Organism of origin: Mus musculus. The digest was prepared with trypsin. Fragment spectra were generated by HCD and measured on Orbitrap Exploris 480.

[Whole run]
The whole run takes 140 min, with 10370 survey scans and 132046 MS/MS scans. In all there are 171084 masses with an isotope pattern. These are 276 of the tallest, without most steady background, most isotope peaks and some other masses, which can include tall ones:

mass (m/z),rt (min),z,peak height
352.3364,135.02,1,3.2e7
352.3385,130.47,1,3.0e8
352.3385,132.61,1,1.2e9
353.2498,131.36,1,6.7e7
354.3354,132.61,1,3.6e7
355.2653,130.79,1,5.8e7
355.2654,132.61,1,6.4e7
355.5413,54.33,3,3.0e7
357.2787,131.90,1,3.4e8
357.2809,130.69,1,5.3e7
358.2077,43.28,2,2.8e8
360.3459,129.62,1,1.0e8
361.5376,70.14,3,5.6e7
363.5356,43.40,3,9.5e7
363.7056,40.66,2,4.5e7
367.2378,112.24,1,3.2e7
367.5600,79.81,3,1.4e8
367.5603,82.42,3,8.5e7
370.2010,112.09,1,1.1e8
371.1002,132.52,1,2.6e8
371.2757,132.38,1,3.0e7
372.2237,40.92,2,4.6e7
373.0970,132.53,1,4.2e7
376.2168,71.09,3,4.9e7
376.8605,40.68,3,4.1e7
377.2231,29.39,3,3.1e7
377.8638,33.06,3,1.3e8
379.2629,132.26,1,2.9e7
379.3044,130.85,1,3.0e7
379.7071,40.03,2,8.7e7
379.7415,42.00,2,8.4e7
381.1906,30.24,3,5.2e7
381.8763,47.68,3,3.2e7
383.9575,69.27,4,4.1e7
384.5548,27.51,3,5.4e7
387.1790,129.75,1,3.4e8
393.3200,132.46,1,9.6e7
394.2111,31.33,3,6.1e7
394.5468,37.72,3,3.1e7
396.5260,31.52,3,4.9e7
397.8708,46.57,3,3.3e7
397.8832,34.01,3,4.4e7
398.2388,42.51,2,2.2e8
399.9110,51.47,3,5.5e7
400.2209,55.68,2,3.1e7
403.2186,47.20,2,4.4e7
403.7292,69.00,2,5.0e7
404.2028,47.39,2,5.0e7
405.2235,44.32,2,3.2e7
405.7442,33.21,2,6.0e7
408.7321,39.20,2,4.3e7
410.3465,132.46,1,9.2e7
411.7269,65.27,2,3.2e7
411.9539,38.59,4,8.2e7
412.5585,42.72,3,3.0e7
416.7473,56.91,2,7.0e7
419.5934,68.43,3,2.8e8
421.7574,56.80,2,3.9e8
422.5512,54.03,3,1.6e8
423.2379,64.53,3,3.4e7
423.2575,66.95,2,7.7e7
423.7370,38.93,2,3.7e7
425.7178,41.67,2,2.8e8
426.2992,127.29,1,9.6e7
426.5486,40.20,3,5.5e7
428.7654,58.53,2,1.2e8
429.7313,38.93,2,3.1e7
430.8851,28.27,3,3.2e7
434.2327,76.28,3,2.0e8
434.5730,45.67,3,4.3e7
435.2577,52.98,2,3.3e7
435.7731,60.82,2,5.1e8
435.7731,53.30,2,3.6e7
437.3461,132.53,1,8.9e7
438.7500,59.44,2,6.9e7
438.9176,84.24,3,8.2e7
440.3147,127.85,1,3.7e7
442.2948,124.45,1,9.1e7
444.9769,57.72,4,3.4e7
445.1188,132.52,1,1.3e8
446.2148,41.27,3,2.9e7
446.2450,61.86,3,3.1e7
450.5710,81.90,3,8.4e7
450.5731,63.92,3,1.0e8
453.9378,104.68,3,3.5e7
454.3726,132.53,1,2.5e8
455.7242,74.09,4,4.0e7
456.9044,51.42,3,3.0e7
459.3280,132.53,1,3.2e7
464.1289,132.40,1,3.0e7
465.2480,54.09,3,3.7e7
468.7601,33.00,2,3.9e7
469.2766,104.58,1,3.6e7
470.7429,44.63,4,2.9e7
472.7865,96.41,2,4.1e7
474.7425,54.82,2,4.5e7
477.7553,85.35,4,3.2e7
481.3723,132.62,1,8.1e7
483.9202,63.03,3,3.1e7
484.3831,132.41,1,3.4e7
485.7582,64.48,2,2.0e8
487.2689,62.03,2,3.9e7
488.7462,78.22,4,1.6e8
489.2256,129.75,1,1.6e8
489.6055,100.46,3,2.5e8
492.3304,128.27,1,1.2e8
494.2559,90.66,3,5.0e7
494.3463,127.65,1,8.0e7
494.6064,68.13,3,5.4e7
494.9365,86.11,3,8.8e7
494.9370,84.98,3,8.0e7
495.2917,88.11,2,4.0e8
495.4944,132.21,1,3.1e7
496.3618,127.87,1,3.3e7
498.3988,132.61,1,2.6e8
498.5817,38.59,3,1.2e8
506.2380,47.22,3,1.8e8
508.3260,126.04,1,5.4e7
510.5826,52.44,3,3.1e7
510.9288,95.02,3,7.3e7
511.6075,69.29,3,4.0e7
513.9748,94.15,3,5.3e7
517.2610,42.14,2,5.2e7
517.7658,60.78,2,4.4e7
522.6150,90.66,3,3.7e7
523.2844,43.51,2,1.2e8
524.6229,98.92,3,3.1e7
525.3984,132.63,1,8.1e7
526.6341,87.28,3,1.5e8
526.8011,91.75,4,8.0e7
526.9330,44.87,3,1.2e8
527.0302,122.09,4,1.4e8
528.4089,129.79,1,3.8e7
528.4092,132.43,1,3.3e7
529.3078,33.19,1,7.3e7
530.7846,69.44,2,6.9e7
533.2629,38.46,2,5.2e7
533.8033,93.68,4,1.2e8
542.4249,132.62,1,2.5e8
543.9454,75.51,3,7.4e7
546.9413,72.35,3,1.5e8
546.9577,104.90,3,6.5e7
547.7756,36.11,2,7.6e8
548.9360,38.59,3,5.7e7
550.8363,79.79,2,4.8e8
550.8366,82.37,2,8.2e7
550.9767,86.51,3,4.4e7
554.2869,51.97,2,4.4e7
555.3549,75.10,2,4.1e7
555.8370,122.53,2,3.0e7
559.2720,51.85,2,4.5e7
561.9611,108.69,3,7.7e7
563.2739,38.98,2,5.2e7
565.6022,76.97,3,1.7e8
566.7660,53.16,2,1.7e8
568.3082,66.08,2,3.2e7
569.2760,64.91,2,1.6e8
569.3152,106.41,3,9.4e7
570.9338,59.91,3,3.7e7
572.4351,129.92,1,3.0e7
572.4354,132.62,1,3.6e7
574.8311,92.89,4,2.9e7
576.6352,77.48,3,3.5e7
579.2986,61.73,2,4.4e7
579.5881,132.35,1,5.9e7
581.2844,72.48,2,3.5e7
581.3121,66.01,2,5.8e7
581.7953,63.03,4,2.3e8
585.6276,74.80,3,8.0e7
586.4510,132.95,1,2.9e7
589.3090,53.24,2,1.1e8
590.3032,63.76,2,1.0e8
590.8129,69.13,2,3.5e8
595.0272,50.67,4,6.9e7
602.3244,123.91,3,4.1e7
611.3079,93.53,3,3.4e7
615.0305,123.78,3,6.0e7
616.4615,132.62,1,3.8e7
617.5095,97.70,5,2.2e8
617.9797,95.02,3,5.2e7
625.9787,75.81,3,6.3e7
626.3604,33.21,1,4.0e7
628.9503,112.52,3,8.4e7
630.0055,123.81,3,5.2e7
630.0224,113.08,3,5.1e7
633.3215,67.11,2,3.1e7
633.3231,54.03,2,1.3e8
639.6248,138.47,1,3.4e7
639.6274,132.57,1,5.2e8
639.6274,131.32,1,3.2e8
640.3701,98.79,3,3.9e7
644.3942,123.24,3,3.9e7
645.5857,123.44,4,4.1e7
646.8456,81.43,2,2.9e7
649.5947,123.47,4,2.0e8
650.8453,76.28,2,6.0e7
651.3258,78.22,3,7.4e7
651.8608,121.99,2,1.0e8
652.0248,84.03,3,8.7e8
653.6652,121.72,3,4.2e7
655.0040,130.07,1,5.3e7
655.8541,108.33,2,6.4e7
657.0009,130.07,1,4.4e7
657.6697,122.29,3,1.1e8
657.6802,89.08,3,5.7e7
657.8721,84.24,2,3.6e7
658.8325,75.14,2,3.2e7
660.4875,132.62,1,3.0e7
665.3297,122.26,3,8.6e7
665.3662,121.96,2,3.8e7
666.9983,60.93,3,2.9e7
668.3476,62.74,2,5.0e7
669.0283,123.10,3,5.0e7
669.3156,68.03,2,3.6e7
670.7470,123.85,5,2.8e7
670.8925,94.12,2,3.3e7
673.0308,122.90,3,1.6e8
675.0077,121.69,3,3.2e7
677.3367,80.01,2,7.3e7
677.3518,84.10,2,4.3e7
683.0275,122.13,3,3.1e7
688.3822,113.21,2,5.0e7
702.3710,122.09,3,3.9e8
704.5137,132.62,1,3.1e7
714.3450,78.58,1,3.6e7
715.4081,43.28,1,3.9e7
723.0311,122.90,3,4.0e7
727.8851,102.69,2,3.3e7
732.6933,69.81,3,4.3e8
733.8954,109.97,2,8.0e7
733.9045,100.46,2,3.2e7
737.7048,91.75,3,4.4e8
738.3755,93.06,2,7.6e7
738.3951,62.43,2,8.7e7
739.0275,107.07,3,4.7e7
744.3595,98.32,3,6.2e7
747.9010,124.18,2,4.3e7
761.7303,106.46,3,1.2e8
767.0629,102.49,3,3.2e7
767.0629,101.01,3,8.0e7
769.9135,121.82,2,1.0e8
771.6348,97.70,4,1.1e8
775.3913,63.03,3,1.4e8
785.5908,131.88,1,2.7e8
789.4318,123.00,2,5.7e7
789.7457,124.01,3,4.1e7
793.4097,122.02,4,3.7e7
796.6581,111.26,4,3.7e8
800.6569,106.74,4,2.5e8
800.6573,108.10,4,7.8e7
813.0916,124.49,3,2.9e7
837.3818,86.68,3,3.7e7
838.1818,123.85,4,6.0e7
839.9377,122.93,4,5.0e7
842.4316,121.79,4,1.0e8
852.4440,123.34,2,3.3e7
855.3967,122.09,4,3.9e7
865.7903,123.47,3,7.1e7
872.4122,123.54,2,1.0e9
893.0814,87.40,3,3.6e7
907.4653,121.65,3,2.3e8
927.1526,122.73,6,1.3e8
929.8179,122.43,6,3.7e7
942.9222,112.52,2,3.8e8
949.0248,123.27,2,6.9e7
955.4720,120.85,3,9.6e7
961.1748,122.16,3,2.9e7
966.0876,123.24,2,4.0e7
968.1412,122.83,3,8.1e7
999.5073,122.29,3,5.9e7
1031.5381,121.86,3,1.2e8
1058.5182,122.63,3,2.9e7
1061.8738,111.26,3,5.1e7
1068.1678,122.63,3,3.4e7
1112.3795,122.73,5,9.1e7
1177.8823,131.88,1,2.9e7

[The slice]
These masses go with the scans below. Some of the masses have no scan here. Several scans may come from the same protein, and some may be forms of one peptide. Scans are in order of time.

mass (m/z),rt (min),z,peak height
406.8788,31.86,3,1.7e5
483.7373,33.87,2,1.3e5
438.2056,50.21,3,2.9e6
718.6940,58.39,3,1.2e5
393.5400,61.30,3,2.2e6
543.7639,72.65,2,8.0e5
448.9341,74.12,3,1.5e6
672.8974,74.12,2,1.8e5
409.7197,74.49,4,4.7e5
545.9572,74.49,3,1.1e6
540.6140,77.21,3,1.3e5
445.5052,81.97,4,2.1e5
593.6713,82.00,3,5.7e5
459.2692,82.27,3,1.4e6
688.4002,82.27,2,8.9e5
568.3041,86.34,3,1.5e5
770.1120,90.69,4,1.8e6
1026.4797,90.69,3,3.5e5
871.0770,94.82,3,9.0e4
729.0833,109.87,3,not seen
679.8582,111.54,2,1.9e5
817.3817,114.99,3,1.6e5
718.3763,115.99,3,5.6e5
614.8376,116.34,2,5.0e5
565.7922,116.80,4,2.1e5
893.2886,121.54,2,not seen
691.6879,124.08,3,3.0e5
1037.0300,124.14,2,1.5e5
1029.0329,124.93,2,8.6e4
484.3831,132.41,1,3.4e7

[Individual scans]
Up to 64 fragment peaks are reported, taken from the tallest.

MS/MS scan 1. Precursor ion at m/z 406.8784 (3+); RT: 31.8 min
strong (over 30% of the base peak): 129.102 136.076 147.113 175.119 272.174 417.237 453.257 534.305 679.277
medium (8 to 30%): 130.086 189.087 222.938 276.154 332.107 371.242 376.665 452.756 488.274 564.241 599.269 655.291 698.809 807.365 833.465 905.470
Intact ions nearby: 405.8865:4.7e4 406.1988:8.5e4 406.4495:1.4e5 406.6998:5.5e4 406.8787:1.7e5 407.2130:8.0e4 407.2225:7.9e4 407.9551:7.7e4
Matched peaks: y1 175.119, y2 272.174, y3 371.242, y4 534.305, y7 833.465, y7++ 417.237, y8++ 452.756, y9++ 488.274, immonium Y 136.076
What it could be:
1. NEAAGNKYVPR: near certain
Protein: Tubulin beta-2A chain (Tubb2a, Q7TMM9)

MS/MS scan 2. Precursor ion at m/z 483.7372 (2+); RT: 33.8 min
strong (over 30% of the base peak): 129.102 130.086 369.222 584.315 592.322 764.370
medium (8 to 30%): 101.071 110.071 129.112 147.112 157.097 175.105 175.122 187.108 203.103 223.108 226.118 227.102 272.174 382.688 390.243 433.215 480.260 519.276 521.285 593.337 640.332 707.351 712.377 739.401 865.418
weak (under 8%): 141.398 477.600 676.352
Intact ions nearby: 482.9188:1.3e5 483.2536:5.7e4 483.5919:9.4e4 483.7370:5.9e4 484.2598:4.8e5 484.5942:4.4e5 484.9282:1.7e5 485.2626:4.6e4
Matched peaks: y1 175.122, y3 390.243, y4 521.285, y5 592.322, y6 707.351, y7 764.370, y7++ 382.688, y8 865.418, y8++ 433.215, b2 203.103, a2 175.105, immonium R 129.112
What it could be:
1. TTGDAMSKR: near certain
Protein: Coactosin-like protein (Cotl1, Q9CQI6)

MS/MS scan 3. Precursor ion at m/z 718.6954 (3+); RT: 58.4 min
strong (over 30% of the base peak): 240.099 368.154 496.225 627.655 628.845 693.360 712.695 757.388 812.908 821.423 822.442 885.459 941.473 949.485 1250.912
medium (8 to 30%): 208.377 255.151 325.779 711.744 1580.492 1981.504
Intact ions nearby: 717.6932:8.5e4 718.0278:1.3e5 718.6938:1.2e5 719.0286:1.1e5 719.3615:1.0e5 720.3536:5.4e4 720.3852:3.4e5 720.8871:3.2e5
Matched peaks: y11++ 628.845, y12++ 693.360, y13++ 757.388, y14++ 821.423, y15++ 885.459, y16++ 949.485, y14-NH3++ 812.908, b2-NH3 240.099, b3-NH3 368.154, b4-NH3 496.225, precursor-H2O+++ 712.695
What it could be:
1. QQQQQQEVDRPGPLSYPR: very likely
Protein: Ataxin-3 (Atxn3, Q9CVD2)

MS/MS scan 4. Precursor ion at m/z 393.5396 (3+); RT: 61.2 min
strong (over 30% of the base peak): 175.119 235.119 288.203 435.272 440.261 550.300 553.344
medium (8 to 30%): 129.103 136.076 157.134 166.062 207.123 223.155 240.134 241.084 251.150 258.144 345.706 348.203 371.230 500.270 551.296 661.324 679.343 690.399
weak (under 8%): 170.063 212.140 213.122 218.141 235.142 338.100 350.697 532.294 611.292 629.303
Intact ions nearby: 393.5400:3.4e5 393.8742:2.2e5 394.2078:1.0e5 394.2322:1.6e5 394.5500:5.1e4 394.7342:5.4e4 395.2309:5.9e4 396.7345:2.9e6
Matched peaks: y1 175.119, y2 288.203, y3 435.272, y3++ 218.141, y4 550.300, y5 679.343, b2 258.144, b3 371.230, b4 500.270, b5 629.303, y4-H2O 532.294, y5-H2O 661.324, b2-H2O 240.134
What it could be:
1. KELEEDFIR: near certain
Protein: Coactosin-like protein (Cotl1, Q9CQI6)

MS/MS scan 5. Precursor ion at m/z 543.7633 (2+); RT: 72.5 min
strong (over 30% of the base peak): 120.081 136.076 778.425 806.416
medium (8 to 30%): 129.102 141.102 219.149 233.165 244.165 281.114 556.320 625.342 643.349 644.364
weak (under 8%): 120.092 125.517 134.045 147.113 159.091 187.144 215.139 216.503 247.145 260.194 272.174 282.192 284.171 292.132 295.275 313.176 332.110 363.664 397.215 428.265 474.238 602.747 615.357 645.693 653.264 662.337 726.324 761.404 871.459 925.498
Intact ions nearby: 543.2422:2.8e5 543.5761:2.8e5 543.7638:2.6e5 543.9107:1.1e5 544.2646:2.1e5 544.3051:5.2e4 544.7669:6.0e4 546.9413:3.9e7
Matched peaks: y1 134.045, y2 281.114, b4 428.265, b5 556.320, b6 643.349, b7 806.416, b6-H2O 625.342, b6-H2O++ 313.176, a6 615.357, a7 778.425, internal TL-CO 187.144, internal TL 215.139, immonium F 120.081, immonium Y 136.076
What it could be:
1. RGTLQSYFD: near certain
Protein: Glycine amidinotransferase, mitochondrial (Gatm, Q9D964)

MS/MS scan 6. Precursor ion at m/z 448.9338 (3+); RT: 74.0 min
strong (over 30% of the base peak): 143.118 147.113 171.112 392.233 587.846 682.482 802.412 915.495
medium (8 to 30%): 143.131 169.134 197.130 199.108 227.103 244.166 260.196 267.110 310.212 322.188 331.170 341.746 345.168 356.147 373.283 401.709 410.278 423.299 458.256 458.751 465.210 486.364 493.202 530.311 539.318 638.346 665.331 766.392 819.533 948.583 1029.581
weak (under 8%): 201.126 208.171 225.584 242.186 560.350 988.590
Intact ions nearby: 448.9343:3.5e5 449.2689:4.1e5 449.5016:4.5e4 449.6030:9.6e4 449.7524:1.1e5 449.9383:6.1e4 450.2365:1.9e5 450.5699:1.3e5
Matched peaks: y1 147.113, y2 260.196, y3 373.283, y10++ 587.846, y10+++ 392.233, b2 171.112, b8 915.495, y2-H2O 242.186, a2 143.118
What it could be:
1. GIQFLIENGLLK: very likely
Protein: Cytohesin-1 (Cyth1, Q9QX11)

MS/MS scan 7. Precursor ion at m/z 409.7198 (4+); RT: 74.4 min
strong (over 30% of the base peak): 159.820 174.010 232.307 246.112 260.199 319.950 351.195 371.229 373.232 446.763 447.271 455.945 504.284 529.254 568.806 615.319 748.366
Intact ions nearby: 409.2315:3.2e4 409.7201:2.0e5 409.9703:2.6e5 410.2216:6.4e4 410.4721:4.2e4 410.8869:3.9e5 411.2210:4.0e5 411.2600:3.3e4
Matched peaks: y2 260.199, y6++ 373.232, y7++ 446.763, y8++ 504.284, y9++ 568.806, b3 371.229, b10-H2O++ 615.319
What it could be:
1. KELEEDFIRSELK: near certain
Protein: Coactosin-like protein (Cotl1, Q9CQI6)

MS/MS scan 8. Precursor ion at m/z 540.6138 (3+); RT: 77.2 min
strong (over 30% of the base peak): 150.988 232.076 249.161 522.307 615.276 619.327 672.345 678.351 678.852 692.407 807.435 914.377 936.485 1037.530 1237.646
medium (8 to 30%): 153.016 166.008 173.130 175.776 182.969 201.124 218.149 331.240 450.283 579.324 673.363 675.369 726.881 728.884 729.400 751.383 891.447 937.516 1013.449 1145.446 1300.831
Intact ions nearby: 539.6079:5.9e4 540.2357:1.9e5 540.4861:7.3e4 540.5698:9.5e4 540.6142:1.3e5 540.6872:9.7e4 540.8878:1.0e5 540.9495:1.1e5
Matched peaks: y2 218.149, y3 331.240, y7 729.400, y12++ 672.345, y13++ 728.884, y2-NH3 201.124, a2 249.161
What it could be:
1. YLLDRDDPSDVLAK: very likely
Protein: Nuclear receptor coactivator 3 (Ncoa3, O09000)

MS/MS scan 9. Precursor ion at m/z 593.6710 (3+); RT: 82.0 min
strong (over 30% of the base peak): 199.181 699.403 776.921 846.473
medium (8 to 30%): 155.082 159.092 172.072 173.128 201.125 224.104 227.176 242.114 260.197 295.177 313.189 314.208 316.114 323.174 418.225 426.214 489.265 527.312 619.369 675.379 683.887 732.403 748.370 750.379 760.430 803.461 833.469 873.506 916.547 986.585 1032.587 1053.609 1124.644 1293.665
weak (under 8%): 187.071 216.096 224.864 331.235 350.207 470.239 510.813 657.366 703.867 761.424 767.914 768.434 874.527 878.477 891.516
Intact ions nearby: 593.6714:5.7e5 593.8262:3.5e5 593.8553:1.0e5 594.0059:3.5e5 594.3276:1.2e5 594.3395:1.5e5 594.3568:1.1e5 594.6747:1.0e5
Matched peaks: y2 260.197, y3 331.235, y7 803.461, y8 916.547, y9 1053.609, y9++ 527.312, y10 1124.644, y11++ 619.369, y12++ 683.887, y14++ 776.921, y15++ 833.469, b2 227.176, y3-NH3 314.208, y4-NH3++ 201.125, y6-H2O 657.366, y14-H2O++ 767.914, a2 199.181, internal GE 187.071, internal GEE 316.114
What it could be:
1. LIGEELAHLKEQSALK: near certain
Protein: Ataxin-3 (Atxn3, Q9CVD2)

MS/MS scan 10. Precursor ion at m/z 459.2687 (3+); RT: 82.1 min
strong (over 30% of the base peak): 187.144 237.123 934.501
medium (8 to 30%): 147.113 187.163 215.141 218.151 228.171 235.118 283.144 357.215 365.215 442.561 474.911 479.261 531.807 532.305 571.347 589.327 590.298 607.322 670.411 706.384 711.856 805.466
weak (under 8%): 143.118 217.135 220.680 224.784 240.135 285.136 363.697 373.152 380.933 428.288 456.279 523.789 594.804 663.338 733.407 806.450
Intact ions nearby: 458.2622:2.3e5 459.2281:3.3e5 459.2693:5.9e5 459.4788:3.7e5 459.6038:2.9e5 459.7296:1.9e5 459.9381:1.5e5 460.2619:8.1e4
Matched peaks: y1 147.113, y2 218.151, y3 365.215, y4 479.261, y4++ 240.135, y5 607.322, y6 706.384, y7 805.466, y8 934.501, y9++ 531.807, b2 215.141, b5 571.347, b6 670.411, y5-NH3 590.298, a2 187.144, internal VK 228.171, internal VKE 357.215, y9++ isotope 532.305
What it could be:
1. TLVKEVVQNFAK: near certain
Protein: Coactosin-like protein (Cotl1, Q9CQI6)

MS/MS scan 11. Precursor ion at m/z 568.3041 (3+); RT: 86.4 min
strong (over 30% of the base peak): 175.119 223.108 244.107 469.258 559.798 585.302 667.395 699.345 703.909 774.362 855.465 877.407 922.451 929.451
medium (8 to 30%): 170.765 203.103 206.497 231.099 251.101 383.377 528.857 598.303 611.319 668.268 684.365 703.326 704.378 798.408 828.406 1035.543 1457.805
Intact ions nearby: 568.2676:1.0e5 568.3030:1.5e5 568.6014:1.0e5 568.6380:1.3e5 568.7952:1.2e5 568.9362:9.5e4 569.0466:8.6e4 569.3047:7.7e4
Matched peaks: no assignments
What it could be: none found

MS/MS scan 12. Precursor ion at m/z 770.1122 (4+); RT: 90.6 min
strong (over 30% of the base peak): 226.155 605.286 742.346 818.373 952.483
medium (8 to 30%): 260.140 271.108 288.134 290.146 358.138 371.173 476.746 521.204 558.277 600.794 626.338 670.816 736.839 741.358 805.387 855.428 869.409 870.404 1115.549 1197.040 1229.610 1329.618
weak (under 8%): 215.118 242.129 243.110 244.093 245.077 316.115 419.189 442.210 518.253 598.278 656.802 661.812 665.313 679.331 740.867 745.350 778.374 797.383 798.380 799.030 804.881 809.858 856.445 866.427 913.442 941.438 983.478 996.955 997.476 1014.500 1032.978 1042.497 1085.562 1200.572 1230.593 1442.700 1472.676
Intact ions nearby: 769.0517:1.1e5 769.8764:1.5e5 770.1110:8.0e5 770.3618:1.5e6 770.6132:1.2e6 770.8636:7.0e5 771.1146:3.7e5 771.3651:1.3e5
Matched peaks: y2 290.146, y3 419.189, y4 518.253, y5 605.286, y6 742.346, y7 855.428, y8 952.483, y8++ 476.746, y9 1115.549, y9++ 558.277, y11++ 679.331, y12 1472.676, y12++ 736.839, y13++ 818.373, y16++ 996.955, y20++ 1197.040, b2 288.134, b9 1014.500, b11 1200.572, b11++ 600.794, b12 1329.618, b12++ 665.313, b13 1442.700, y11-NH3++ 670.816, y13-NH3++ 809.858, b3-H2O 371.173, b4-H2O 442.210, b9-NH3 997.476, b12-NH3++ 656.802, a2 260.140, internal PK 226.155, internal QN 243.110, internal DQ 244.093, internal DE 245.077, internal ADE 316.115, internal DQN 358.138, internal PKPTMA 626.338
What it could be:
1. WTTAPKPTMADELYDQNYPIHSVEDR: near certain
Protein: Glycine amidinotransferase, mitochondrial (Gatm, Q9D964)

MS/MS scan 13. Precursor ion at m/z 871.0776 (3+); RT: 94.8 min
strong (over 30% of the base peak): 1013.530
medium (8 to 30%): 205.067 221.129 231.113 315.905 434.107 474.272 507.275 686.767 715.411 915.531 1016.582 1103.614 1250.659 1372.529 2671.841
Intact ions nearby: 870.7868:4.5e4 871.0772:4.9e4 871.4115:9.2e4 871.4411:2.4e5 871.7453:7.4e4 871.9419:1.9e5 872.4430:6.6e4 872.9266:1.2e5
Matched peaks: y8 1013.530, y8++ 507.275, b12 1372.529, b12++ 686.767
What it could be:
1. M[Oxidation]AEQHDLETDADLLPEQEEIIR: toss-up
Protein: Proteasome adapter and scaffold protein ECM29 (Ecpas, Q6PDI5), if the peptide is right

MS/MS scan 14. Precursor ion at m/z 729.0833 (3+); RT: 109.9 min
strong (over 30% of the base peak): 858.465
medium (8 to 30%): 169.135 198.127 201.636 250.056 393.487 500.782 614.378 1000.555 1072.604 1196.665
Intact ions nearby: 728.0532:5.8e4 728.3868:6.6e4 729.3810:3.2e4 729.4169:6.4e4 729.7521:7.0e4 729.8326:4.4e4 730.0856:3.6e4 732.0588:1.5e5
Matched peaks: y8 858.465, y10 1072.604, b5 614.378, b9 1000.555, b9++ 500.782, b11-H2O 1196.665
What it could be:
1. LLHHLSDLALTLPTDAVSIR: toss-up
Protein: N(6)-adenosine-methyltransferase catalytic subunit METTL3 (Mettl3, Q8C3P7), if the peptide is right

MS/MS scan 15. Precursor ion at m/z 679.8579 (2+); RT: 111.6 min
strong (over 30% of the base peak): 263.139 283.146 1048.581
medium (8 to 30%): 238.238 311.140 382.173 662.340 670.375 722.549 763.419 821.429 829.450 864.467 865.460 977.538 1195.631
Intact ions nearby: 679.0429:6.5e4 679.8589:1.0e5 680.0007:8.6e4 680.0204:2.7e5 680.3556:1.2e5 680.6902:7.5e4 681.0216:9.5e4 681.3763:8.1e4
Matched peaks: y6 763.419, y7 864.467, y8 977.538, y9 1048.581, y10 1195.631, b2 311.140, b3 382.173, a2 283.146
What it could be:
1. YFALTEFQIAR: near certain
Protein: Interferon-inducible protein AIM2 (Aim2, Q91VJ1)

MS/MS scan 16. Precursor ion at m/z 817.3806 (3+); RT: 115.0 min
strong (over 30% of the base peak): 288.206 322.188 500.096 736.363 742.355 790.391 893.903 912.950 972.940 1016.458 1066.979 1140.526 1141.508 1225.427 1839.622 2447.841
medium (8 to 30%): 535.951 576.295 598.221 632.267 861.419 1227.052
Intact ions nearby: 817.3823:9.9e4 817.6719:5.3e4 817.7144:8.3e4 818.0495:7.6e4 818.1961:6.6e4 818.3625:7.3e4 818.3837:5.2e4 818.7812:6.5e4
Matched peaks: y2 322.188, y6 742.355, y14++ 893.903, y16++ 972.940, y17++ 1016.458, y18++ 1066.979, y19++ 1140.526
What it could be:
1. GIFTSGTWEERSDEISFADFR: very likely
Protein: Rab3 GTPase-activating protein catalytic subunit (Rab3gap1, Q80UJ7)

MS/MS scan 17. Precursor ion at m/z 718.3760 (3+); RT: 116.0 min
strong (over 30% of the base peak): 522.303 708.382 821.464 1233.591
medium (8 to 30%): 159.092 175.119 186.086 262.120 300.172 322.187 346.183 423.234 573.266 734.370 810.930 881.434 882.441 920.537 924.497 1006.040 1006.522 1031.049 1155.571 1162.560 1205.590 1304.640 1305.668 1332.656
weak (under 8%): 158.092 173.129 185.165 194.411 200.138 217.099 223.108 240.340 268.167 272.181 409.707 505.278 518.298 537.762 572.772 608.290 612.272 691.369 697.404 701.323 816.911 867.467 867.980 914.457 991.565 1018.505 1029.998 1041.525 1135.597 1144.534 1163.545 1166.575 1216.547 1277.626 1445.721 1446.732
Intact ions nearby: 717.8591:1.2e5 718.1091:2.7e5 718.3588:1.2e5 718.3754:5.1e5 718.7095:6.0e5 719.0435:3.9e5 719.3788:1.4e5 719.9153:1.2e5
Matched peaks: y1 175.119, y2 322.187, y3 423.234, y4 522.303, y5 708.382, y6 821.464, y7 920.537, y8 991.565, y14++ 810.930, y15++ 867.467, y16++ 924.497, y17++ 1006.040, y18++ 1041.525, b9 1018.505, b11 1162.560, b12 1233.591, b13 1332.656, b14 1445.721, y1-NH3 158.092, y4-NH3 505.278, y5-NH3 691.369, y5-NH3++ 346.183, b11-H2O 1144.534, b11-H2O++ 572.772, b11-NH3++ 573.266, b12-NH3 1216.547, b12-H2O++ 608.290, a12 1205.590, internal IW 300.172, immonium W 159.092, b14 isotope 1446.732
What it could be:
1. AAYNLVRDDGSAVIWVTFR: near certain
Protein: Coactosin-like protein (Cotl1, Q9CQI6)

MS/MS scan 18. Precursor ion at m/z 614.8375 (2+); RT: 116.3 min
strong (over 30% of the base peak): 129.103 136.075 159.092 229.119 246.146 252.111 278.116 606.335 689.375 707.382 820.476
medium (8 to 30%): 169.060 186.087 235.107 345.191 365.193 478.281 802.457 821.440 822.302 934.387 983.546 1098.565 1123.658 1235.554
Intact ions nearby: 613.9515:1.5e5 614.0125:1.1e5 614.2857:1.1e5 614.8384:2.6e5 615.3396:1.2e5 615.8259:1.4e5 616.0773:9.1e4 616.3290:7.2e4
Matched peaks: y2 246.146, b2 252.111, b3 365.193, b4 478.281, b5 606.335, b6 707.382, b7 820.476, b8 983.546, y2-NH3 229.119, b6-H2O 689.375, b6-H2O++ 345.191, b7-H2O 802.457, internal YN 278.116, immonium Y 136.075
What it could be:
1. HNLLQTLYNI: near certain
Protein: Ran GTPase-activating protein 1 (Rangap1, P46061)

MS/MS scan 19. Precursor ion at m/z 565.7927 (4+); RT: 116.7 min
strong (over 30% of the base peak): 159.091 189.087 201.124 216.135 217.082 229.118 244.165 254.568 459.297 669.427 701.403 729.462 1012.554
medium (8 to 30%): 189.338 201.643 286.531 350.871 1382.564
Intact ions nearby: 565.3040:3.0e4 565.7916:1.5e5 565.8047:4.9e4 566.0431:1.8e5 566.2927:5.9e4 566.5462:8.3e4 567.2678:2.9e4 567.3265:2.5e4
Matched peaks: y2 244.165, y4 459.297, y6 669.427, y9 1012.554, b2 217.082, a2 189.087, internal LS 201.124, internal SK 216.135, internal DI 229.118, immonium W 159.091
What it could be:
1. SEDINKFDWLDLDPLSKPK: very likely
Protein: Phosphatidylinositol 4-phosphate 3-kinase C2 domain-containing subunit alpha (Pik3c2a, Q61194)

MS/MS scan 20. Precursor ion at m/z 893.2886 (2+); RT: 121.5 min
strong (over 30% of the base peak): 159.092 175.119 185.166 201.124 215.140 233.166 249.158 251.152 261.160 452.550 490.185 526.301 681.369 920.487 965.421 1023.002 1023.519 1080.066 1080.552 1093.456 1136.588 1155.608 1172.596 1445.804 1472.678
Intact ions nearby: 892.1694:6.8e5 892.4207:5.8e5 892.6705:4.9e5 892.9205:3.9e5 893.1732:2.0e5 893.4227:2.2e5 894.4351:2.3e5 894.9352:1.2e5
Matched peaks: no assignments
What it could be: none found

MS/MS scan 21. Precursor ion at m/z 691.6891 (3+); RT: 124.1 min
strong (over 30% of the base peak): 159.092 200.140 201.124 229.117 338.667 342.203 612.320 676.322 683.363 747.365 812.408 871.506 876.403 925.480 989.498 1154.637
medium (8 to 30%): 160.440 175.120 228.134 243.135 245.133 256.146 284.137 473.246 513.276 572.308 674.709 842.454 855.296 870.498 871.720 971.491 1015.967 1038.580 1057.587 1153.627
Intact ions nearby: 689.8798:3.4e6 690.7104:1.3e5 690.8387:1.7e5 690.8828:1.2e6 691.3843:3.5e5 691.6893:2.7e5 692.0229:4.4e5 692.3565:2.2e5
Matched peaks: y1 175.120, y5 676.322, y5++ 338.667, y6 747.365, y7 876.403, y8 989.498, b2 229.117, b3 342.203, b4 473.246, b5 572.308, b8 842.454, b9 971.491, y6-CH4SO 683.363, y7-CH4SO 812.408, y9-CH4SO 1038.580, a2 201.124, internal EI 243.135, internal LM 245.133, immonium W 159.092
What it could be:
1. DILMVVGNEIIEAPM[Oxidation]AWR: near certain
Protein: Glycine amidinotransferase, mitochondrial (Gatm, Q9D964)

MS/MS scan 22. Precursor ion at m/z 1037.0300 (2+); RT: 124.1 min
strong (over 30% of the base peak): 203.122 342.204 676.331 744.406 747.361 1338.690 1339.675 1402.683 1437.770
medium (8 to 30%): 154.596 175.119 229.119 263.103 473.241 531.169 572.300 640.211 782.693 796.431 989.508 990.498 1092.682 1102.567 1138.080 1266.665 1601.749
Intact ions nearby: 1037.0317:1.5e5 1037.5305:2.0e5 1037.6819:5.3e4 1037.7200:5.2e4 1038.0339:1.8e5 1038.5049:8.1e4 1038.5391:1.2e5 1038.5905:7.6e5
The same neutral mass as scan 21, at another charge and at about the same time. Shared peaks include that scan's b2, b3, b4, b5, y1, y5 and y6.
Matched peaks: y1 175.119, y5 676.331, y6 747.361, y9 1102.567, y12 1402.683, b2 229.119, b3 342.204, b4 473.241, b5 572.300, y12-CH4SO 1338.690
What it could be:
1. DILMVVGNEIIEAPM[Oxidation]AWR: near certain
Protein: Glycine amidinotransferase, mitochondrial (Gatm, Q9D964)

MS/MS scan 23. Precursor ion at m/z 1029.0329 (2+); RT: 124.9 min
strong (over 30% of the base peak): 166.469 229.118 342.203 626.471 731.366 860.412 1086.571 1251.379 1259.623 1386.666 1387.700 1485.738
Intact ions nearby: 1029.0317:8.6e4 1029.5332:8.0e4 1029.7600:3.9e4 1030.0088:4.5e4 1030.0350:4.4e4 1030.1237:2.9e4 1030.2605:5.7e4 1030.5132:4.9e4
Compared with scan 22, this peptide measures about 15.99 Da lighter. Recurring here: that scan's b2 and b3. Moved by the same mass: scan 22's y6 to 731.366, y9 to 1086.571, y12 to 1386.666.
Matched peaks: y6 731.366, y7 860.412, y9 1086.571, y12 1386.666, y13 1485.738, b2 229.118, b3 342.203
What it could be:
1. DILMVVGNEIIEAPMAWR: very likely
Protein: Glycine amidinotransferase, mitochondrial (Gatm, Q9D964)

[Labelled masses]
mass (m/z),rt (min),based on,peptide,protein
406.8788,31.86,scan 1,NEAAGNKYVPR,Tubb2a
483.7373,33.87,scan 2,TTGDAMSKR,Cotl1
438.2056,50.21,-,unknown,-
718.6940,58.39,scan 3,QQQQQQEVDRPGPLSYPR,Atxn3
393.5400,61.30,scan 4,KELEEDFIR,Cotl1
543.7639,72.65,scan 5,RGTLQSYFD,Gatm
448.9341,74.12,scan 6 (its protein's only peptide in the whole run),GIQFLIENGLLK,Cyth1 (rests on one peptide)
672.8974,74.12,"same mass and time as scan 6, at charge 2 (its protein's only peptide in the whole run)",GIQFLIENGLLK,Cyth1 (rests on one peptide)
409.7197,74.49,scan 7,KELEEDFIRSELK,Cotl1
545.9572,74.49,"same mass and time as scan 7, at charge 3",KELEEDFIRSELK,Cotl1
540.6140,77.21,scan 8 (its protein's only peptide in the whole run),YLLDRDDPSDVLAK,Ncoa3 (rests on one peptide)
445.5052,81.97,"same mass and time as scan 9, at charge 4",LIGEELAHLKEQSALK,Atxn3
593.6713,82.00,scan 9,LIGEELAHLKEQSALK,Atxn3
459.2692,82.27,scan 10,TLVKEVVQNFAK,Cotl1
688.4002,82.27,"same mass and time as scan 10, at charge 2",TLVKEVVQNFAK,Cotl1
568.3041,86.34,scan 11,unknown,-
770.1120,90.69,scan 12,WTTAPKPTMADELYDQNYPIHSVEDR,Gatm
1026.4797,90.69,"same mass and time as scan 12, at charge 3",WTTAPKPTMADELYDQNYPIHSVEDR,Gatm
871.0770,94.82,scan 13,M[Oxidation]AEQHDLETDADLLPEQEEIIR (uncertain),"Ecpas, if the peptide is right"
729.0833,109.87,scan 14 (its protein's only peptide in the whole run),LLHHLSDLALTLPTDAVSIR (uncertain),"Mettl3, if the peptide is right (rests on one peptide)"
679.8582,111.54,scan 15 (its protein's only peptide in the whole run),YFALTEFQIAR,Aim2 (rests on one peptide)
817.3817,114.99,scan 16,GIFTSGTWEERSDEISFADFR,Rab3gap1
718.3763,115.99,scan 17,AAYNLVRDDGSAVIWVTFR,Cotl1
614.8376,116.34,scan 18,HNLLQTLYNI,Rangap1
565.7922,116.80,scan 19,SEDINKFDWLDLDPLSKPK,Pik3c2a
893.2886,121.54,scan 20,unknown,-
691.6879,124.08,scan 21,DILMVVGNEIIEAPM[Oxidation]AWR,Gatm
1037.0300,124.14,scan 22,DILMVVGNEIIEAPM[Oxidation]AWR,Gatm
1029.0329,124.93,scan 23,DILMVVGNEIIEAPMAWR,Gatm
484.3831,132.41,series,"probably a PEG-type polymer or detergent, in a series 44.026 Da apart in neutral mass",-

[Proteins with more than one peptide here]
- Scans 2, 4, 7, 10 and 17: 5 peptides of Coactosin-like protein (Cotl1, Q9CQI6). These scans cover residues 12-30, 65-73, 99-110 and 118-130 of its 142 residues.
- Scans 3 and 9: 2 peptides of Ataxin-3 (Atxn3, Q9CVD2). These scans cover residues 191-206 and 292-309 of its 355 residues.
- Scans 5, 12, 21, 22 and 23: 3 peptides of Glycine amidinotransferase, mitochondrial (Gatm, Q9D964). These scans cover residues 170-187, 210-235 and 415-423 of its 423 residues.